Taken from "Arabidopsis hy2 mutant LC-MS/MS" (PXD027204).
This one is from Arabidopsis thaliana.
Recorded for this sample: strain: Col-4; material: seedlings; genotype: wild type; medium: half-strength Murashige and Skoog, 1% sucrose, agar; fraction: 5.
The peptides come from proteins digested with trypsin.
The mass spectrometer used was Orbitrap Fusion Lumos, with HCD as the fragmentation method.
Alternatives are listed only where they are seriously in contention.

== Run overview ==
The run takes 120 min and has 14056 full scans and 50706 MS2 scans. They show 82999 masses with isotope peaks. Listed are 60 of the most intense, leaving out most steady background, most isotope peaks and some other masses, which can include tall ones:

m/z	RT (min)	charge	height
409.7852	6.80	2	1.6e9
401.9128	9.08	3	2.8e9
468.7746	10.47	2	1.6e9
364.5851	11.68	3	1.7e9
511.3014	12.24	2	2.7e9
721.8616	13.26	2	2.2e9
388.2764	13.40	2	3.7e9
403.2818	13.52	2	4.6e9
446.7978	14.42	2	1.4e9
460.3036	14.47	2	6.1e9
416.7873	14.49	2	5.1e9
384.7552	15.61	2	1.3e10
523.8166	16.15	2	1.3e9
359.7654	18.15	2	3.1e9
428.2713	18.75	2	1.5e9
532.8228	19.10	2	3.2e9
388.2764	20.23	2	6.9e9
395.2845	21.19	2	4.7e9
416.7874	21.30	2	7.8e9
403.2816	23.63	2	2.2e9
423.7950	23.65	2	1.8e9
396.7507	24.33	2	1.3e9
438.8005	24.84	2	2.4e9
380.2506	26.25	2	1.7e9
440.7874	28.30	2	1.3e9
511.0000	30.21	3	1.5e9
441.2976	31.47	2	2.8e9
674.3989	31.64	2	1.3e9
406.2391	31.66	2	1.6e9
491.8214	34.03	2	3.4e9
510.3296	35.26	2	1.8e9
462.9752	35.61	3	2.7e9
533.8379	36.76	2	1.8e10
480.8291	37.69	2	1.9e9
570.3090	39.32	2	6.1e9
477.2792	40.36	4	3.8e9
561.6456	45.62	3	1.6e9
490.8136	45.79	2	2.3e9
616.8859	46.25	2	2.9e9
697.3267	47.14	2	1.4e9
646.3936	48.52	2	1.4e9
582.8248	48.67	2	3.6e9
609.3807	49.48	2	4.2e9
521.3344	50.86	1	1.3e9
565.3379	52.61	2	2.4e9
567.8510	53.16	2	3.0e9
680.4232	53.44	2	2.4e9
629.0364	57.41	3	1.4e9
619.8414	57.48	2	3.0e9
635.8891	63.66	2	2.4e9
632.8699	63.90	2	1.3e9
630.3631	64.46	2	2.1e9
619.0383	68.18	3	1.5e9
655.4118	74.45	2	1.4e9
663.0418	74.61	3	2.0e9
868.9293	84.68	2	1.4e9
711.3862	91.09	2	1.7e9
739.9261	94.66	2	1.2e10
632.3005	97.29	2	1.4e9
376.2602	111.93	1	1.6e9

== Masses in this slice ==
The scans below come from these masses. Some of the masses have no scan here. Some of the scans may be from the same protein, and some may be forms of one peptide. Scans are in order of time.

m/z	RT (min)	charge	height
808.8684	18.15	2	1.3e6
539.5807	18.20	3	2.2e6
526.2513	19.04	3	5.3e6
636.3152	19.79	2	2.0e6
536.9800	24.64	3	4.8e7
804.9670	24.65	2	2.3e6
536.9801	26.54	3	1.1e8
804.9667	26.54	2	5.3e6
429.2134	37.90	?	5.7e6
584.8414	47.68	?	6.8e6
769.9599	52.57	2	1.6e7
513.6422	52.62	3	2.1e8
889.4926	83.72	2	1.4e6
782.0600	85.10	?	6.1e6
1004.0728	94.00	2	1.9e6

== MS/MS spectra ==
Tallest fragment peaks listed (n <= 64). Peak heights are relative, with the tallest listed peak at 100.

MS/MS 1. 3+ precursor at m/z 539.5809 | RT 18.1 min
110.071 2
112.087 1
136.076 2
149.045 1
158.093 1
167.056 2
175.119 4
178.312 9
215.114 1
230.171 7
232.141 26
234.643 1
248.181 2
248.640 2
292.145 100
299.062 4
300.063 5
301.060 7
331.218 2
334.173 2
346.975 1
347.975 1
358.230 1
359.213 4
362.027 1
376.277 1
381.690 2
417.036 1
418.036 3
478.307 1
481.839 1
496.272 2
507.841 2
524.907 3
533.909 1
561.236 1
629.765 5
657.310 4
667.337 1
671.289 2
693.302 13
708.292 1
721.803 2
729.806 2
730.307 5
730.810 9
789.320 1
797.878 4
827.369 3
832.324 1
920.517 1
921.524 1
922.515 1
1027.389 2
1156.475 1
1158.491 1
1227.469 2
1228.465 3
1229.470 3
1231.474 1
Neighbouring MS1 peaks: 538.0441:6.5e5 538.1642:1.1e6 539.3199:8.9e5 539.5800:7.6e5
Hits: unidentified

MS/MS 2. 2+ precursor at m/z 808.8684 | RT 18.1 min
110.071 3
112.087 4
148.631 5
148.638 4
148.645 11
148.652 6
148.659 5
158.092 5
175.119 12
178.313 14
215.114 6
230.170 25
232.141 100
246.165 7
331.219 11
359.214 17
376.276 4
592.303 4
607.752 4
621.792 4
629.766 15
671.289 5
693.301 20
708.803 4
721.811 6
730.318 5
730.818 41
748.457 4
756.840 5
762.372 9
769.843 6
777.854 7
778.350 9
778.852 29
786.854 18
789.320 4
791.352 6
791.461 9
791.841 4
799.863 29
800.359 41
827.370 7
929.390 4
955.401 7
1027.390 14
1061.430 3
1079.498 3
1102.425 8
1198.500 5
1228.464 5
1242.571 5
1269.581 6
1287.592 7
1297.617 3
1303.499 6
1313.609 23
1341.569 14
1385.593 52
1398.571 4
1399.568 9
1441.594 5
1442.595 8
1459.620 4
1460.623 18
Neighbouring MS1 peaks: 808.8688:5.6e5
Hits: none found

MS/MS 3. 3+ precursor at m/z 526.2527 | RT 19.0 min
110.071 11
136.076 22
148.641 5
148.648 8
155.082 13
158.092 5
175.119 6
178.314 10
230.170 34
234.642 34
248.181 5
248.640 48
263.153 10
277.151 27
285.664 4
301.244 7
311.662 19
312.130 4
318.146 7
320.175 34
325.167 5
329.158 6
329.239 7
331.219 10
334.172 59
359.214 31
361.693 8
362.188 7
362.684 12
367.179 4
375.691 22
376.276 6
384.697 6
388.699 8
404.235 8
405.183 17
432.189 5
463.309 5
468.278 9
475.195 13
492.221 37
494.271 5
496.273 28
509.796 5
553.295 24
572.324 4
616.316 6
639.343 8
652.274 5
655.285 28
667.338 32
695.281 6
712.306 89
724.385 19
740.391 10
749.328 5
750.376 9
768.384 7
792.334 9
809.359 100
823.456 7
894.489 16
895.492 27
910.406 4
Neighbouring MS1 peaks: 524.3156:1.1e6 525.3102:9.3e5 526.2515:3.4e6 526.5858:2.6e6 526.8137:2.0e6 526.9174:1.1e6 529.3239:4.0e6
Hits: {"(tmt)-EHGNTPGYYD(-h2o)GR": "85%", "something else": "15%"}
From: Ribulose bisphosphate carboxylase small subunit 2B, chloroplastic (RBCS-2B, P10797) (or a close relative)
Fragment ions:
110.071 11 Imm-H
136.076 22 Imm-Y
148.641 5 unassigned
148.648 8 unassigned
155.082 13 int(PG)
158.092 5 y1-NH3
175.119 6 y1
178.314 10 unassigned
230.170 34 cleaved tag
234.642 34 unassigned
248.181 5 unassigned
248.640 48 b2^2
263.153 10 unassigned
277.151 27 b3^2
285.664 4 unassigned
301.244 7 unassigned
311.662 19 unassigned
312.130 4 y3-NH3
318.146 7 int(PGY)
320.175 34 unassigned
325.167 5 b4-H2O^2
329.158 6 y3
329.239 7 unassigned
331.219 10 a1
334.172 59 b4^2
359.214 31 b1
361.693 8 unassigned
362.188 7 unassigned
362.684 12 unassigned
367.179 4 unassigned
375.691 22 b5-H2O^2
376.276 6 unassigned
384.697 6 b5^2
388.699 8 unassigned
404.235 8 unassigned
405.183 17 y7^2
432.189 5 unassigned
463.309 5 unassigned
468.278 9 a2
475.195 13 y4-NH3
492.221 37 y4
494.271 5 unassigned
496.273 28 b2
509.796 5 unassigned
553.295 24 b3
572.324 4 unassigned
616.316 6 unassigned
639.343 8 a4
652.274 5 unassigned
655.285 28 y5
667.338 32 b4
695.281 6 y6-NH3
712.306 89 y6
724.385 19 unassigned
740.391 10 a5
749.328 5 unassigned
750.376 9 b5-H2O
768.384 7 b5
792.334 9 y7-NH3
809.359 100 y7
823.456 7 unassigned
894.489 16 unassigned
895.492 27 unassigned
910.406 4 y8

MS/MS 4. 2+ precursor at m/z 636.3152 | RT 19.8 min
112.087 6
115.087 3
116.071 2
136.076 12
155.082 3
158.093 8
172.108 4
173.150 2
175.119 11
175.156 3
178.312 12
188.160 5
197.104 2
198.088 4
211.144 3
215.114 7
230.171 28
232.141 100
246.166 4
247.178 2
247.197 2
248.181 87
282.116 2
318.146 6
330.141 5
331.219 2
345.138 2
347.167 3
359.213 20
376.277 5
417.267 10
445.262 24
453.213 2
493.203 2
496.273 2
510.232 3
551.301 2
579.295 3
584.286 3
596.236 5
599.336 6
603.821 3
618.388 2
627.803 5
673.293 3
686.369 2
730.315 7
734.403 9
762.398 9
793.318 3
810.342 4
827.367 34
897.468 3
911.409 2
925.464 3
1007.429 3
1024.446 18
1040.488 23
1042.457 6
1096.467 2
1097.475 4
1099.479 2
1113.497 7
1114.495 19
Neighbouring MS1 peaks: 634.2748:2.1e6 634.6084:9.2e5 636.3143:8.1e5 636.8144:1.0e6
Hits: {"(tmt)-NTPGYYDGR": "98%"}
From: Ribulose bisphosphate carboxylase small subunit 2B, chloroplastic (RBCS-2B, P10797) (or a close relative)
Fragment ions:
112.087 6 Imm-R-NH3
115.087 3 unassigned
116.071 2 unassigned
136.076 12 Imm-Y
155.082 3 int(PG)
158.093 8 y1-NH3
172.108 4 unassigned
173.150 2 unassigned
175.119 11 y1
175.156 3 unassigned
178.312 12 unassigned
188.160 5 unassigned
197.104 2 unassigned
198.088 4 unassigned
211.144 3 unassigned
215.114 7 y2-NH3
230.171 28 cleaved tag
232.141 100 y2
246.166 4 unassigned
247.178 2 unassigned
247.197 2 unassigned
248.181 87 unassigned
282.116 2 unassigned
318.146 6 int(PGY)
330.141 5 y3-NH3
331.219 2 unassigned
345.138 2 unassigned
347.167 3 y3
359.213 20 unassigned
376.277 5 unassigned
417.267 10 a2
445.262 24 b2
453.213 2 unassigned
493.203 2 y4-NH3
496.273 2 unassigned
510.232 3 y4
551.301 2 unassigned
579.295 3 unassigned
584.286 3 unassigned
596.236 5 int(PGYYD)
599.336 6 b4
603.821 3 unassigned
618.388 2 unassigned
627.803 5 prec-NH3^2
673.293 3 y5
686.369 2 unassigned
730.315 7 y6
734.403 9 a5
762.398 9 b5
793.318 3 unassigned
810.342 4 y7-NH3
827.367 34 y7
897.468 3 a6
911.409 2 unassigned
925.464 3 b6
1007.429 3 unassigned
1024.446 18 unassigned
1040.488 23 b7
1042.457 6 unassigned
1096.467 2 unassigned
1097.475 4 unassigned
1099.479 2 unassigned
1113.497 7 unassigned
1114.495 19 unassigned

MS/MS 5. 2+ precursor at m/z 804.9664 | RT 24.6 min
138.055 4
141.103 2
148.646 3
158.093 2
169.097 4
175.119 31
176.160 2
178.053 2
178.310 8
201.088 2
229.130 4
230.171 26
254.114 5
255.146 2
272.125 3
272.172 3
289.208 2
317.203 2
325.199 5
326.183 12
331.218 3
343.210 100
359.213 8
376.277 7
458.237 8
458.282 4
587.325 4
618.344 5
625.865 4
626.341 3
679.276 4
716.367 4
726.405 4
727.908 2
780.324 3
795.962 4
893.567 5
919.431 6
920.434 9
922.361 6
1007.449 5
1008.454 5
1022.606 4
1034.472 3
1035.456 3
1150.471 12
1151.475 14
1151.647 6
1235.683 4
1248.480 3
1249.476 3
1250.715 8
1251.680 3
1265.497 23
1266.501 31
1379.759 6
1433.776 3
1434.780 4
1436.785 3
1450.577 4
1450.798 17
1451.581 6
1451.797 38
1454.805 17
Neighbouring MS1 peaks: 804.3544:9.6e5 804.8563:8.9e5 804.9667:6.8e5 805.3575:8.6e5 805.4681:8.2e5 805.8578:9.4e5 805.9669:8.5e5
Hits: {"(tmt)-EVEEC(cam)K(tmt)K(tmt)": "90%"}
From: Ribulose bisphosphate carboxylase small subunit 2B, chloroplastic (RBCS-2B, P10797) (or a close relative)
Fragment ions:
138.055 4 unassigned
141.103 2 unassigned
148.646 3 unassigned
158.093 2 unassigned
169.097 4 unassigned
175.119 31 unassigned
176.160 2 unassigned
178.053 2 unassigned
178.310 8 unassigned
201.088 2 unassigned
229.130 4 unassigned
230.171 26 cleaved tag
254.114 5 unassigned
255.146 2 unassigned
272.125 3 unassigned
272.172 3 unassigned
289.208 2 unassigned
317.203 2 unassigned
325.199 5 unassigned
326.183 12 unassigned
331.218 3 a1
343.210 100 unassigned
359.213 8 b1
376.277 7 y1
458.237 8 unassigned
458.282 4 b2
587.325 4 b3
618.344 5 unassigned
625.865 4 y6^2
626.341 3 unassigned
679.276 4 unassigned
716.367 4 b4
726.405 4 unassigned
727.908 2 unassigned
780.324 3 unassigned
795.962 4 prec-H2O^2
893.567 5 y3
919.431 6 unassigned
920.434 9 unassigned
922.361 6 unassigned
1007.449 5 unassigned
1008.454 5 unassigned
1022.606 4 y4
1034.472 3 unassigned
1035.456 3 unassigned
1150.471 12 unassigned
1151.475 14 unassigned
1151.647 6 y5
1235.683 4 unassigned
1248.480 3 unassigned
1249.476 3 unassigned
1250.715 8 y6
1251.680 3 unassigned
1265.497 23 unassigned
1266.501 31 unassigned
1379.759 6 unassigned
1433.776 3 unassigned
1434.780 4 unassigned
1436.785 3 unassigned
1450.577 4 unassigned
1450.798 17 unassigned
1451.581 6 unassigned
1451.797 38 unassigned
1454.805 17 unassigned

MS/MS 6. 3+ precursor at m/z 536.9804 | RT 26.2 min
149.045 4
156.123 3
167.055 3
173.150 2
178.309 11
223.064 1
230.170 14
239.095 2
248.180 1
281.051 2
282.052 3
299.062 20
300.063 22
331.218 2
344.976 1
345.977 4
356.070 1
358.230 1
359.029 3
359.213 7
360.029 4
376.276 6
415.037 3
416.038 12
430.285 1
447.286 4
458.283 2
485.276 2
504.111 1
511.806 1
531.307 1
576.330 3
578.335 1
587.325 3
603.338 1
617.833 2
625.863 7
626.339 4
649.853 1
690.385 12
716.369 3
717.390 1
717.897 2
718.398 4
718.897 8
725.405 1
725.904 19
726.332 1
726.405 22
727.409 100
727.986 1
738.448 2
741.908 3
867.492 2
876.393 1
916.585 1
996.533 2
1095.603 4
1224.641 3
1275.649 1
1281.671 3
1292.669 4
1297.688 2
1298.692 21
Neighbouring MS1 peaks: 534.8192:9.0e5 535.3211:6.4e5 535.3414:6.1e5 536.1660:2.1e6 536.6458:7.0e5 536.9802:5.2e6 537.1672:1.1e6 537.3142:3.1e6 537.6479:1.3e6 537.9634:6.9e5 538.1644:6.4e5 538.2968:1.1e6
Same neutral mass as scan 5, in a different charge state, but 2 min later. Shared peaks include scan 5's b1, b2, b3, b4, y1 and y6^2.
Hits: {"(tmt)-EVEEC(cam)K(tmt)K(tmt)": "90%"}
From: Ribulose bisphosphate carboxylase small subunit 2B, chloroplastic (RBCS-2B, P10797) (or a close relative)
Fragment ions:
149.045 4 unassigned
156.123 3 unassigned
167.055 3 unassigned
173.150 2 unassigned
178.309 11 unassigned
223.064 1 unassigned
230.170 14 cleaved tag
239.095 2 unassigned
248.180 1 unassigned
281.051 2 unassigned
282.052 3 unassigned
299.062 20 unassigned
300.063 22 unassigned
331.218 2 a1
344.976 1 unassigned
345.977 4 unassigned
356.070 1 unassigned
358.230 1 unassigned
359.029 3 unassigned
359.213 7 b1
360.029 4 unassigned
376.276 6 y1
415.037 3 unassigned
416.038 12 unassigned
430.285 1 a2
447.286 4 y3^2
458.283 2 b2
485.276 2 unassigned
504.111 1 unassigned
511.806 1 y4^2
531.307 1 prec-NH3^3
576.330 3 y5^2
578.335 1 unassigned
587.325 3 b3
603.338 1 unassigned
617.833 2 unassigned
625.863 7 y6^2
626.339 4 unassigned
649.853 1 unassigned
690.385 12 unassigned
716.369 3 b4
717.390 1 unassigned
717.897 2 unassigned
718.398 4 unassigned
718.897 8 unassigned
725.405 1 unassigned
725.904 19 unassigned
726.332 1 unassigned
726.405 22 unassigned
727.409 100 unassigned
727.986 1 unassigned
738.448 2 unassigned
741.908 3 unassigned
867.492 2 unassigned
876.393 1 b5
916.585 1 unassigned
996.533 2 unassigned
1095.603 4 unassigned
1224.641 3 unassigned
1275.649 1 unassigned
1281.671 3 unassigned
1292.669 4 unassigned
1297.688 2 unassigned
1298.692 21 unassigned

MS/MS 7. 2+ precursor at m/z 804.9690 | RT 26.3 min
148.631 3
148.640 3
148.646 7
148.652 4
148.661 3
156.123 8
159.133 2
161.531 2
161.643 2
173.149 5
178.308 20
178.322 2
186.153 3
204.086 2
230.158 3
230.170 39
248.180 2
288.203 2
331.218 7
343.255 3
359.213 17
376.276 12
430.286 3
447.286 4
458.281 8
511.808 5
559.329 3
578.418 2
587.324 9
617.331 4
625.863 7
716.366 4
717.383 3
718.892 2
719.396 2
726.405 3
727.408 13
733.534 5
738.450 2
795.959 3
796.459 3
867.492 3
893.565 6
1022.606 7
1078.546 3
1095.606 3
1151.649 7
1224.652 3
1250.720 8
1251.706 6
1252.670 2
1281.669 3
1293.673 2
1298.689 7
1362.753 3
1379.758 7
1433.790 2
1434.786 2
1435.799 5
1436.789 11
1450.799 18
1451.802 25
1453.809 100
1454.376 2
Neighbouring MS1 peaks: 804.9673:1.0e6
The same neutral mass as scan 6, at another charge and at about the same time. Recurring here: that scan's b1, b2, b3, b4, y1, y4^2 and y6^2.
Hits: {"(tmt)-EVEEC(cam)K(tmt)K(tmt)": "99%"}
From: Ribulose bisphosphate carboxylase small subunit 2B, chloroplastic (RBCS-2B, P10797) (or a close relative)
Fragment ions:
148.631 3 unassigned
148.640 3 unassigned
148.646 7 unassigned
148.652 4 unassigned
148.661 3 unassigned
156.123 8 unassigned
159.133 2 unassigned
161.531 2 unassigned
161.643 2 unassigned
173.149 5 unassigned
178.308 20 unassigned
178.322 2 unassigned
186.153 3 unassigned
204.086 2 unassigned
230.158 3 unassigned
230.170 39 cleaved tag
248.180 2 unassigned
288.203 2 unassigned
331.218 7 a1
343.255 3 unassigned
359.213 17 b1
376.276 12 y1
430.286 3 a2
447.286 4 unassigned
458.281 8 b2
511.808 5 y4^2
559.329 3 a3
578.418 2 unassigned
587.324 9 b3
617.331 4 b6^2
625.863 7 y6^2
716.366 4 b4
717.383 3 unassigned
718.892 2 unassigned
719.396 2 unassigned
726.405 3 unassigned
727.408 13 unassigned
733.534 5 y2
738.450 2 unassigned
795.959 3 prec-H2O^2
796.459 3 prec-NH3^2
867.492 3 unassigned
893.565 6 y3
1022.606 7 y4
1078.546 3 unassigned
1095.606 3 unassigned
1151.649 7 y5
1224.652 3 unassigned
1250.720 8 y6
1251.706 6 unassigned
1252.670 2 unassigned
1281.669 3 unassigned
1293.673 2 unassigned
1298.689 7 unassigned
1362.753 3 unassigned
1379.758 7 unassigned
1433.790 2 unassigned
1434.786 2 unassigned
1435.799 5 unassigned
1436.789 11 unassigned
1450.799 18 unassigned
1451.802 25 unassigned
1453.809 100 unassigned
1454.376 2 unassigned

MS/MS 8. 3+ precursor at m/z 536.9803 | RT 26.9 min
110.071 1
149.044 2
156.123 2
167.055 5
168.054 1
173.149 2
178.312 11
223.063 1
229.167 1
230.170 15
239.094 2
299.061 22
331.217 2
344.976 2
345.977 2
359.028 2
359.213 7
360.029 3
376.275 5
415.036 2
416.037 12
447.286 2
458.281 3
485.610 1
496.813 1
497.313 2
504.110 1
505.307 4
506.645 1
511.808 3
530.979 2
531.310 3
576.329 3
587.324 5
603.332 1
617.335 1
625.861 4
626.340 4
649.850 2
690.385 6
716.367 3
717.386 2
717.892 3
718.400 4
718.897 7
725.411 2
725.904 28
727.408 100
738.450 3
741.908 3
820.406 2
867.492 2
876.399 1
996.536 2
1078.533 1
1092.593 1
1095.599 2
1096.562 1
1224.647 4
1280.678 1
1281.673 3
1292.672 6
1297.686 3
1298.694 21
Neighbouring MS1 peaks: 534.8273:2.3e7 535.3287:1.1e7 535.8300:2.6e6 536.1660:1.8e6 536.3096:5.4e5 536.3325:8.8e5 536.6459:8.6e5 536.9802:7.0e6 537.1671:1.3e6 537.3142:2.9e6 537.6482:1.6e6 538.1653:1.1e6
Same precursor as scan 6. Shared peaks include scan 6's b3, b4, b5, y1, y3^2, y4^2, y5^2 and y6^2.
Hits: {"(tmt)-EVEEC(cam)K(tmt)K(tmt)": "90%"}
From: Ribulose bisphosphate carboxylase small subunit 2B, chloroplastic (RBCS-2B, P10797) (or a close relative)
Fragment ions:
110.071 1 unassigned
149.044 2 unassigned
156.123 2 unassigned
167.055 5 unassigned
168.054 1 unassigned
173.149 2 unassigned
178.312 11 unassigned
223.063 1 unassigned
229.167 1 unassigned
230.170 15 cleaved tag
239.094 2 unassigned
299.061 22 unassigned
331.217 2 a1
344.976 2 unassigned
345.977 2 unassigned
359.028 2 unassigned
359.213 7 b1
360.029 3 unassigned
376.275 5 y1
415.036 2 unassigned
416.037 12 unassigned
447.286 2 y3^2
458.281 3 b2
485.610 1 unassigned
496.813 1 unassigned
497.313 2 unassigned
504.110 1 unassigned
505.307 4 unassigned
506.645 1 unassigned
511.808 3 y4^2
530.979 2 prec-H2O^3
531.310 3 prec-H2O^3 M+1
576.329 3 y5^2
587.324 5 b3
603.332 1 unassigned
617.335 1 b6^2
625.861 4 y6^2
626.340 4 unassigned
649.850 2 unassigned
690.385 6 unassigned
716.367 3 b4
717.386 2 unassigned
717.892 3 unassigned
718.400 4 unassigned
718.897 7 unassigned
725.411 2 unassigned
725.904 28 unassigned
727.408 100 unassigned
738.450 3 unassigned
741.908 3 unassigned
820.406 2 unassigned
867.492 2 unassigned
876.399 1 b5
996.536 2 unassigned
1078.533 1 unassigned
1092.593 1 unassigned
1095.599 2 unassigned
1096.562 1 unassigned
1224.647 4 unassigned
1280.678 1 unassigned
1281.673 3 unassigned
1292.672 6 unassigned
1297.686 3 unassigned
1298.694 21 unassigned

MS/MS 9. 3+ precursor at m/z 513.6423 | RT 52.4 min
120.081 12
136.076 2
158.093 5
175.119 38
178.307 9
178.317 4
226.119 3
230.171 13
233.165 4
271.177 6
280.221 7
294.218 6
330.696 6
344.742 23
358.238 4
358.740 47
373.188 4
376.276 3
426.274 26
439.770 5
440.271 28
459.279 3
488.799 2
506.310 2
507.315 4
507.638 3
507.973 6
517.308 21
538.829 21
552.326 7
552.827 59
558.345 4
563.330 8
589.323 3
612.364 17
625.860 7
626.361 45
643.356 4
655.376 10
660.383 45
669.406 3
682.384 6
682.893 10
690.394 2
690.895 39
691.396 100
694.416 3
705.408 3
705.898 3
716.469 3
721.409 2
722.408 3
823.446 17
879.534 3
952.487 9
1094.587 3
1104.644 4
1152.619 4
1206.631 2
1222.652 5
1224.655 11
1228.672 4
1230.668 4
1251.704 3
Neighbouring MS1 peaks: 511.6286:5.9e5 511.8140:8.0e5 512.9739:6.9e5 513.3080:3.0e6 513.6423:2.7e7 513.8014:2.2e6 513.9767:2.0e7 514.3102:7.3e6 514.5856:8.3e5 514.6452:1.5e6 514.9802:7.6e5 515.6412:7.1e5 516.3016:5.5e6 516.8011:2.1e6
Hits: {"(tmt)-K(tmt)EYPGAFIR": "99%"}
From: Ribulose bisphosphate carboxylase small subunit 2B, chloroplastic (RBCS-2B, P10797) (or a close relative)
Fragment ions:
120.081 12 Imm-F
136.076 2 Imm-Y
158.093 5 y1-NH3
175.119 38 y1
178.307 9 unassigned
178.317 4 unassigned
226.119 3 int(PGA)
230.171 13 cleaved tag
233.165 4 unassigned
271.177 6 y2-NH3
280.221 7 unassigned
294.218 6 b1^2
330.696 6 y6^2
344.742 23 unassigned
358.238 4 unassigned
358.740 47 b2^2
373.188 4 int(PGAF)
376.276 3 unassigned
426.274 26 unassigned
439.770 5 unassigned
440.271 28 b3^2
459.279 3 unassigned
488.799 2 b4^2
506.310 2 y4
507.315 4 unassigned
507.638 3 prec-H2O^3
507.973 6 unassigned
517.308 21 b5^2
538.829 21 unassigned
552.326 7 unassigned
552.827 59 b6^2
558.345 4 unassigned
563.330 8 y5
589.323 3 unassigned
612.364 17 unassigned
625.860 7 unassigned
626.361 45 b7^2
643.356 4 y6-NH3
655.376 10 unassigned
660.383 45 y6
669.406 3 unassigned
682.384 6 unassigned
682.893 10 unassigned
690.394 2 unassigned
690.895 39 unassigned
691.396 100 unassigned
694.416 3 unassigned
705.408 3 unassigned
705.898 3 unassigned
716.469 3 b2
721.409 2 unassigned
722.408 3 unassigned
823.446 17 y7
879.534 3 b3
952.487 9 y8
1094.587 3 unassigned
1104.644 4 b6
1152.619 4 unassigned
1206.631 2 unassigned
1222.652 5 unassigned
1224.655 11 unassigned
1228.672 4 unassigned
1230.668 4 unassigned
1251.704 3 b7

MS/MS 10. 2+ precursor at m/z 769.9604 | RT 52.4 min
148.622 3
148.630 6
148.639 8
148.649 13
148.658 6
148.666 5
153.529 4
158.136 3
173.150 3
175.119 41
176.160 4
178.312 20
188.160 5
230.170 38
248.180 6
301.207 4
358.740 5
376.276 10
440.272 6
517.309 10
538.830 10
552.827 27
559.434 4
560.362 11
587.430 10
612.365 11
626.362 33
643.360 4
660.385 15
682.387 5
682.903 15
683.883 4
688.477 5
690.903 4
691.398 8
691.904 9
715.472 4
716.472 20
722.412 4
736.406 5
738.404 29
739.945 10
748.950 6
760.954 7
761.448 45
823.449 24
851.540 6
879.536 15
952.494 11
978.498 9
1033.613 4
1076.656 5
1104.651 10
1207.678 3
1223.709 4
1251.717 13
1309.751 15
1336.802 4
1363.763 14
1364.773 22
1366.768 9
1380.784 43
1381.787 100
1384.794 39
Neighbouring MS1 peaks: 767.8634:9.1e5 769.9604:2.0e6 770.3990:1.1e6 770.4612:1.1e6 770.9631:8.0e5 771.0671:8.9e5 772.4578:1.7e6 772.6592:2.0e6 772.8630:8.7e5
The same neutral mass as scan 9, in a different charge state and at about the same time. Shared peaks include that scan's b6, b6^2, b7, b7^2, y1, y6, y7 and y8.
Hits: {"(tmt)-K(tmt)EYPGAFIR": "99%"}
From: Ribulose bisphosphate carboxylase small subunit 2B, chloroplastic (RBCS-2B, P10797) (or a close relative)
Fragment ions:
148.622 3 unassigned
148.630 6 unassigned
148.639 8 unassigned
148.649 13 unassigned
148.658 6 unassigned
148.666 5 unassigned
153.529 4 unassigned
158.136 3 unassigned
173.150 3 unassigned
175.119 41 y1
176.160 4 unassigned
178.312 20 unassigned
188.160 5 unassigned
230.170 38 cleaved tag
248.180 6 unassigned
301.207 4 unassigned
358.740 5 unassigned
376.276 10 unassigned
440.272 6 unassigned
517.309 10 b5^2
538.830 10 unassigned
552.827 27 b6^2
559.434 4 a1
560.362 11 unassigned
587.430 10 b1
612.365 11 unassigned
626.362 33 b7^2
643.360 4 y6-NH3
660.385 15 y6
682.387 5 unassigned
682.903 15 b8^2
683.883 4 unassigned
688.477 5 a2
690.903 4 unassigned
691.398 8 unassigned
691.904 9 unassigned
715.472 4 unassigned
716.472 20 b2
722.412 4 unassigned
736.406 5 unassigned
738.404 29 unassigned
739.945 10 unassigned
748.950 6 unassigned
760.954 7 prec-H2O^2
761.448 45 prec-NH3^2
823.449 24 y7
851.540 6 a3
879.536 15 b3
952.494 11 y8
978.498 9 unassigned
1033.613 4 b5
1076.656 5 a6
1104.651 10 b6
1207.678 3 unassigned
1223.709 4 unassigned
1251.717 13 b7
1309.751 15 unassigned
1336.802 4 unassigned
1363.763 14 unassigned
1364.773 22 unassigned
1366.768 9 unassigned
1380.784 43 unassigned
1381.787 100 unassigned
1384.794 39 unassigned

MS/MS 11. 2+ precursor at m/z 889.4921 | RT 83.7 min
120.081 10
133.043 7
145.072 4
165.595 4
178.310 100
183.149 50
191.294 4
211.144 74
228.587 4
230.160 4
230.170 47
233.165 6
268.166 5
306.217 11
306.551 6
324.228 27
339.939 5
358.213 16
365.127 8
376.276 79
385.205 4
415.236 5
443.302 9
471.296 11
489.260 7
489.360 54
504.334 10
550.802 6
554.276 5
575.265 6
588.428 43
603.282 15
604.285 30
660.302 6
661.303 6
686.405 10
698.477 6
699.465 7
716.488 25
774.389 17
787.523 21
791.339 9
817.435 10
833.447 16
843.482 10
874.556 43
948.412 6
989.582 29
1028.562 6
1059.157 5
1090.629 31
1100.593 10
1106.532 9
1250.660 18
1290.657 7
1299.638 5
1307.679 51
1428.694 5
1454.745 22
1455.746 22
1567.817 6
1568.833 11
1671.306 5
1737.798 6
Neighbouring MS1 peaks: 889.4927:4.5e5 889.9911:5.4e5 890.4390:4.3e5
Hits: {"LPLFGC(cam)TDSAQVLK(tmt)": "99%"}
From: Ribulose bisphosphate carboxylase small subunit 2B, chloroplastic (RBCS-2B, P10797) (or a close relative)
Fragment ions:
120.081 10 Imm-F
133.043 7 Imm-C(cam)
145.072 4 unassigned
165.595 4 unassigned
178.310 100 unassigned
183.149 50 a2
191.294 4 unassigned
211.144 74 b2
228.587 4 unassigned
230.160 4 unassigned
230.170 47 cleaved tag
233.165 6 unassigned
268.166 5 unassigned
306.217 11 b3-H2O
306.551 6 unassigned
324.228 27 b3
339.939 5 unassigned
358.213 16 int(PLF)
365.127 8 int(FGC(cam))
376.276 79 y1
385.205 4 unassigned
415.236 5 int(PLFG)
443.302 9 a4
471.296 11 b4
489.260 7 unassigned
489.360 54 y2
504.334 10 unassigned
550.802 6 unassigned
554.276 5 unassigned
575.265 6 int(PLFGC(cam))
588.428 43 y3
603.282 15 unassigned
604.285 30 unassigned
660.302 6 unassigned
661.303 6 unassigned
686.405 10 unassigned
698.477 6 y4-H2O
699.465 7 y4-NH3
716.488 25 y4
774.389 17 unassigned
787.523 21 y5
791.339 9 unassigned
817.435 10 unassigned
833.447 16 unassigned
843.482 10 unassigned
874.556 43 y6
948.412 6 unassigned
989.582 29 y7
1028.562 6 unassigned
1059.157 5 unassigned
1090.629 31 y8
1100.593 10 unassigned
1106.532 9 unassigned
1250.660 18 y9
1290.657 7 y10-NH3
1299.638 5 unassigned
1307.679 51 y10
1428.694 5 unassigned
1454.745 22 y11
1455.746 22 y11 M+1
1567.817 6 unassigned
1568.833 11 unassigned
1671.306 5 unassigned
1737.798 6 unassigned

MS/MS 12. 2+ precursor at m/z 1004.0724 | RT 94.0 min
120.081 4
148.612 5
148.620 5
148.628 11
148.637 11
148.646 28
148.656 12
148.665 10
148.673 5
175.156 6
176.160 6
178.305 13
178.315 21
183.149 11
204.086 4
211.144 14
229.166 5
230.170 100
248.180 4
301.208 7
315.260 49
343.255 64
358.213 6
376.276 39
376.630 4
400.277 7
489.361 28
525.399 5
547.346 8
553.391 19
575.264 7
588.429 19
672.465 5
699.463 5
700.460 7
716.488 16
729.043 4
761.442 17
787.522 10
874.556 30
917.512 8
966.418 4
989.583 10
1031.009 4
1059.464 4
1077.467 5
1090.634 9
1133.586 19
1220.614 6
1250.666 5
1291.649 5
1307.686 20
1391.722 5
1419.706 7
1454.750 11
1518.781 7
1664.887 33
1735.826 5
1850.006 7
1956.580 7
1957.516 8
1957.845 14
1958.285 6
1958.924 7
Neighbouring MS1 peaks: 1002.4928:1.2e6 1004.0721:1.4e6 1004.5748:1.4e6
Against scan 11, the neutral mass is about 229.16 Da heavier. The peaks in common include scan 11's y4, y5, y6, y7, y8, y9, y10 and y11. Shifted by that mass: that scan's b3 to 553.39, b4 to 700.46.
Hits: {"(tmt)-LPLFGC(cam)TDSAQVLK(tmt)": "99%"}
From: Ribulose bisphosphate carboxylase small subunit 2B, chloroplastic (RBCS-2B, P10797) (or a close relative)
Fragment ions:
120.081 4 Imm-F
148.612 5 unassigned
148.620 5 unassigned
148.628 11 unassigned
148.637 11 unassigned
148.646 28 unassigned
148.656 12 unassigned
148.665 10 unassigned
148.673 5 unassigned
175.156 6 unassigned
176.160 6 unassigned
178.305 13 unassigned
178.315 21 unassigned
183.149 11 int(PL-CO)
204.086 4 unassigned
211.144 14 int(PL)
229.166 5 unassigned
230.170 100 cleaved tag
248.180 4 unassigned
301.208 7 unassigned
315.260 49 a1
343.255 64 b1
358.213 6 int(PLF)
376.276 39 y1
376.630 4 unassigned
400.277 7 unassigned
489.361 28 y2
525.399 5 a3
547.346 8 unassigned
553.391 19 b3
575.264 7 int(PLFGC(cam))
588.429 19 y3
672.465 5 a4
699.463 5 y4-NH3
700.460 7 b4
716.488 16 y4
729.043 4 unassigned
761.442 17 unassigned
787.522 10 y5
874.556 30 y6
917.512 8 b6
966.418 4 unassigned
989.583 10 y7
1031.009 4 unassigned
1059.464 4 unassigned
1077.467 5 unassigned
1090.634 9 y8
1133.586 19 b8
1220.614 6 b9
1250.666 5 y9
1291.649 5 b10
1307.686 20 y10
1391.722 5 a11
1419.706 7 b11
1454.750 11 y11
1518.781 7 b12
1664.887 33 y13
1735.826 5 unassigned
1850.006 7 unassigned
1956.580 7 unassigned
1957.516 8 unassigned
1957.845 14 unassigned
1958.285 6 unassigned
1958.924 7 unassigned

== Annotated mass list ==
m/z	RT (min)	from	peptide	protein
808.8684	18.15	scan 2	unknown	-
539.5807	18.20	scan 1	unknown	-
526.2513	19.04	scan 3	(tmt)-EHGNTPGYYD(-h2o)GR	RBCS-2B (or a close relative)
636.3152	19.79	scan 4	(tmt)-NTPGYYDGR	RBCS-2B (or a close relative)
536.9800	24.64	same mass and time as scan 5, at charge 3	(tmt)-EVEEC(cam)K(tmt)K(tmt)	RBCS-2B (or a close relative)
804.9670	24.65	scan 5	(tmt)-EVEEC(cam)K(tmt)K(tmt)	RBCS-2B (or a close relative)
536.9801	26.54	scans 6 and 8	(tmt)-EVEEC(cam)K(tmt)K(tmt)	RBCS-2B (or a close relative)
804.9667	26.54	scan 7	(tmt)-EVEEC(cam)K(tmt)K(tmt)	RBCS-2B (or a close relative)
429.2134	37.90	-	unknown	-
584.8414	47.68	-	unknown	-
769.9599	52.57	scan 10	(tmt)-K(tmt)EYPGAFIR	RBCS-2B (or a close relative)
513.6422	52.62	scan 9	(tmt)-K(tmt)EYPGAFIR	RBCS-2B (or a close relative)
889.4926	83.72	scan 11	LPLFGC(cam)TDSAQVLK(tmt)	RBCS-2B (or a close relative)
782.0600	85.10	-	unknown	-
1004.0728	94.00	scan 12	(tmt)-LPLFGC(cam)TDSAQVLK(tmt)	RBCS-2B (or a close relative)

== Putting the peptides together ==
- Scans 3, 4, 5, 6, 7, 8, 9, 10, 11 and 12: 5 peptides of Ribulose bisphosphate carboxylase small subunit 2B, chloroplastic (RBCS-2B, P10797). These scans cover residues 109-120 and 127-155 of its 181 residues. Each could also come from a close relative.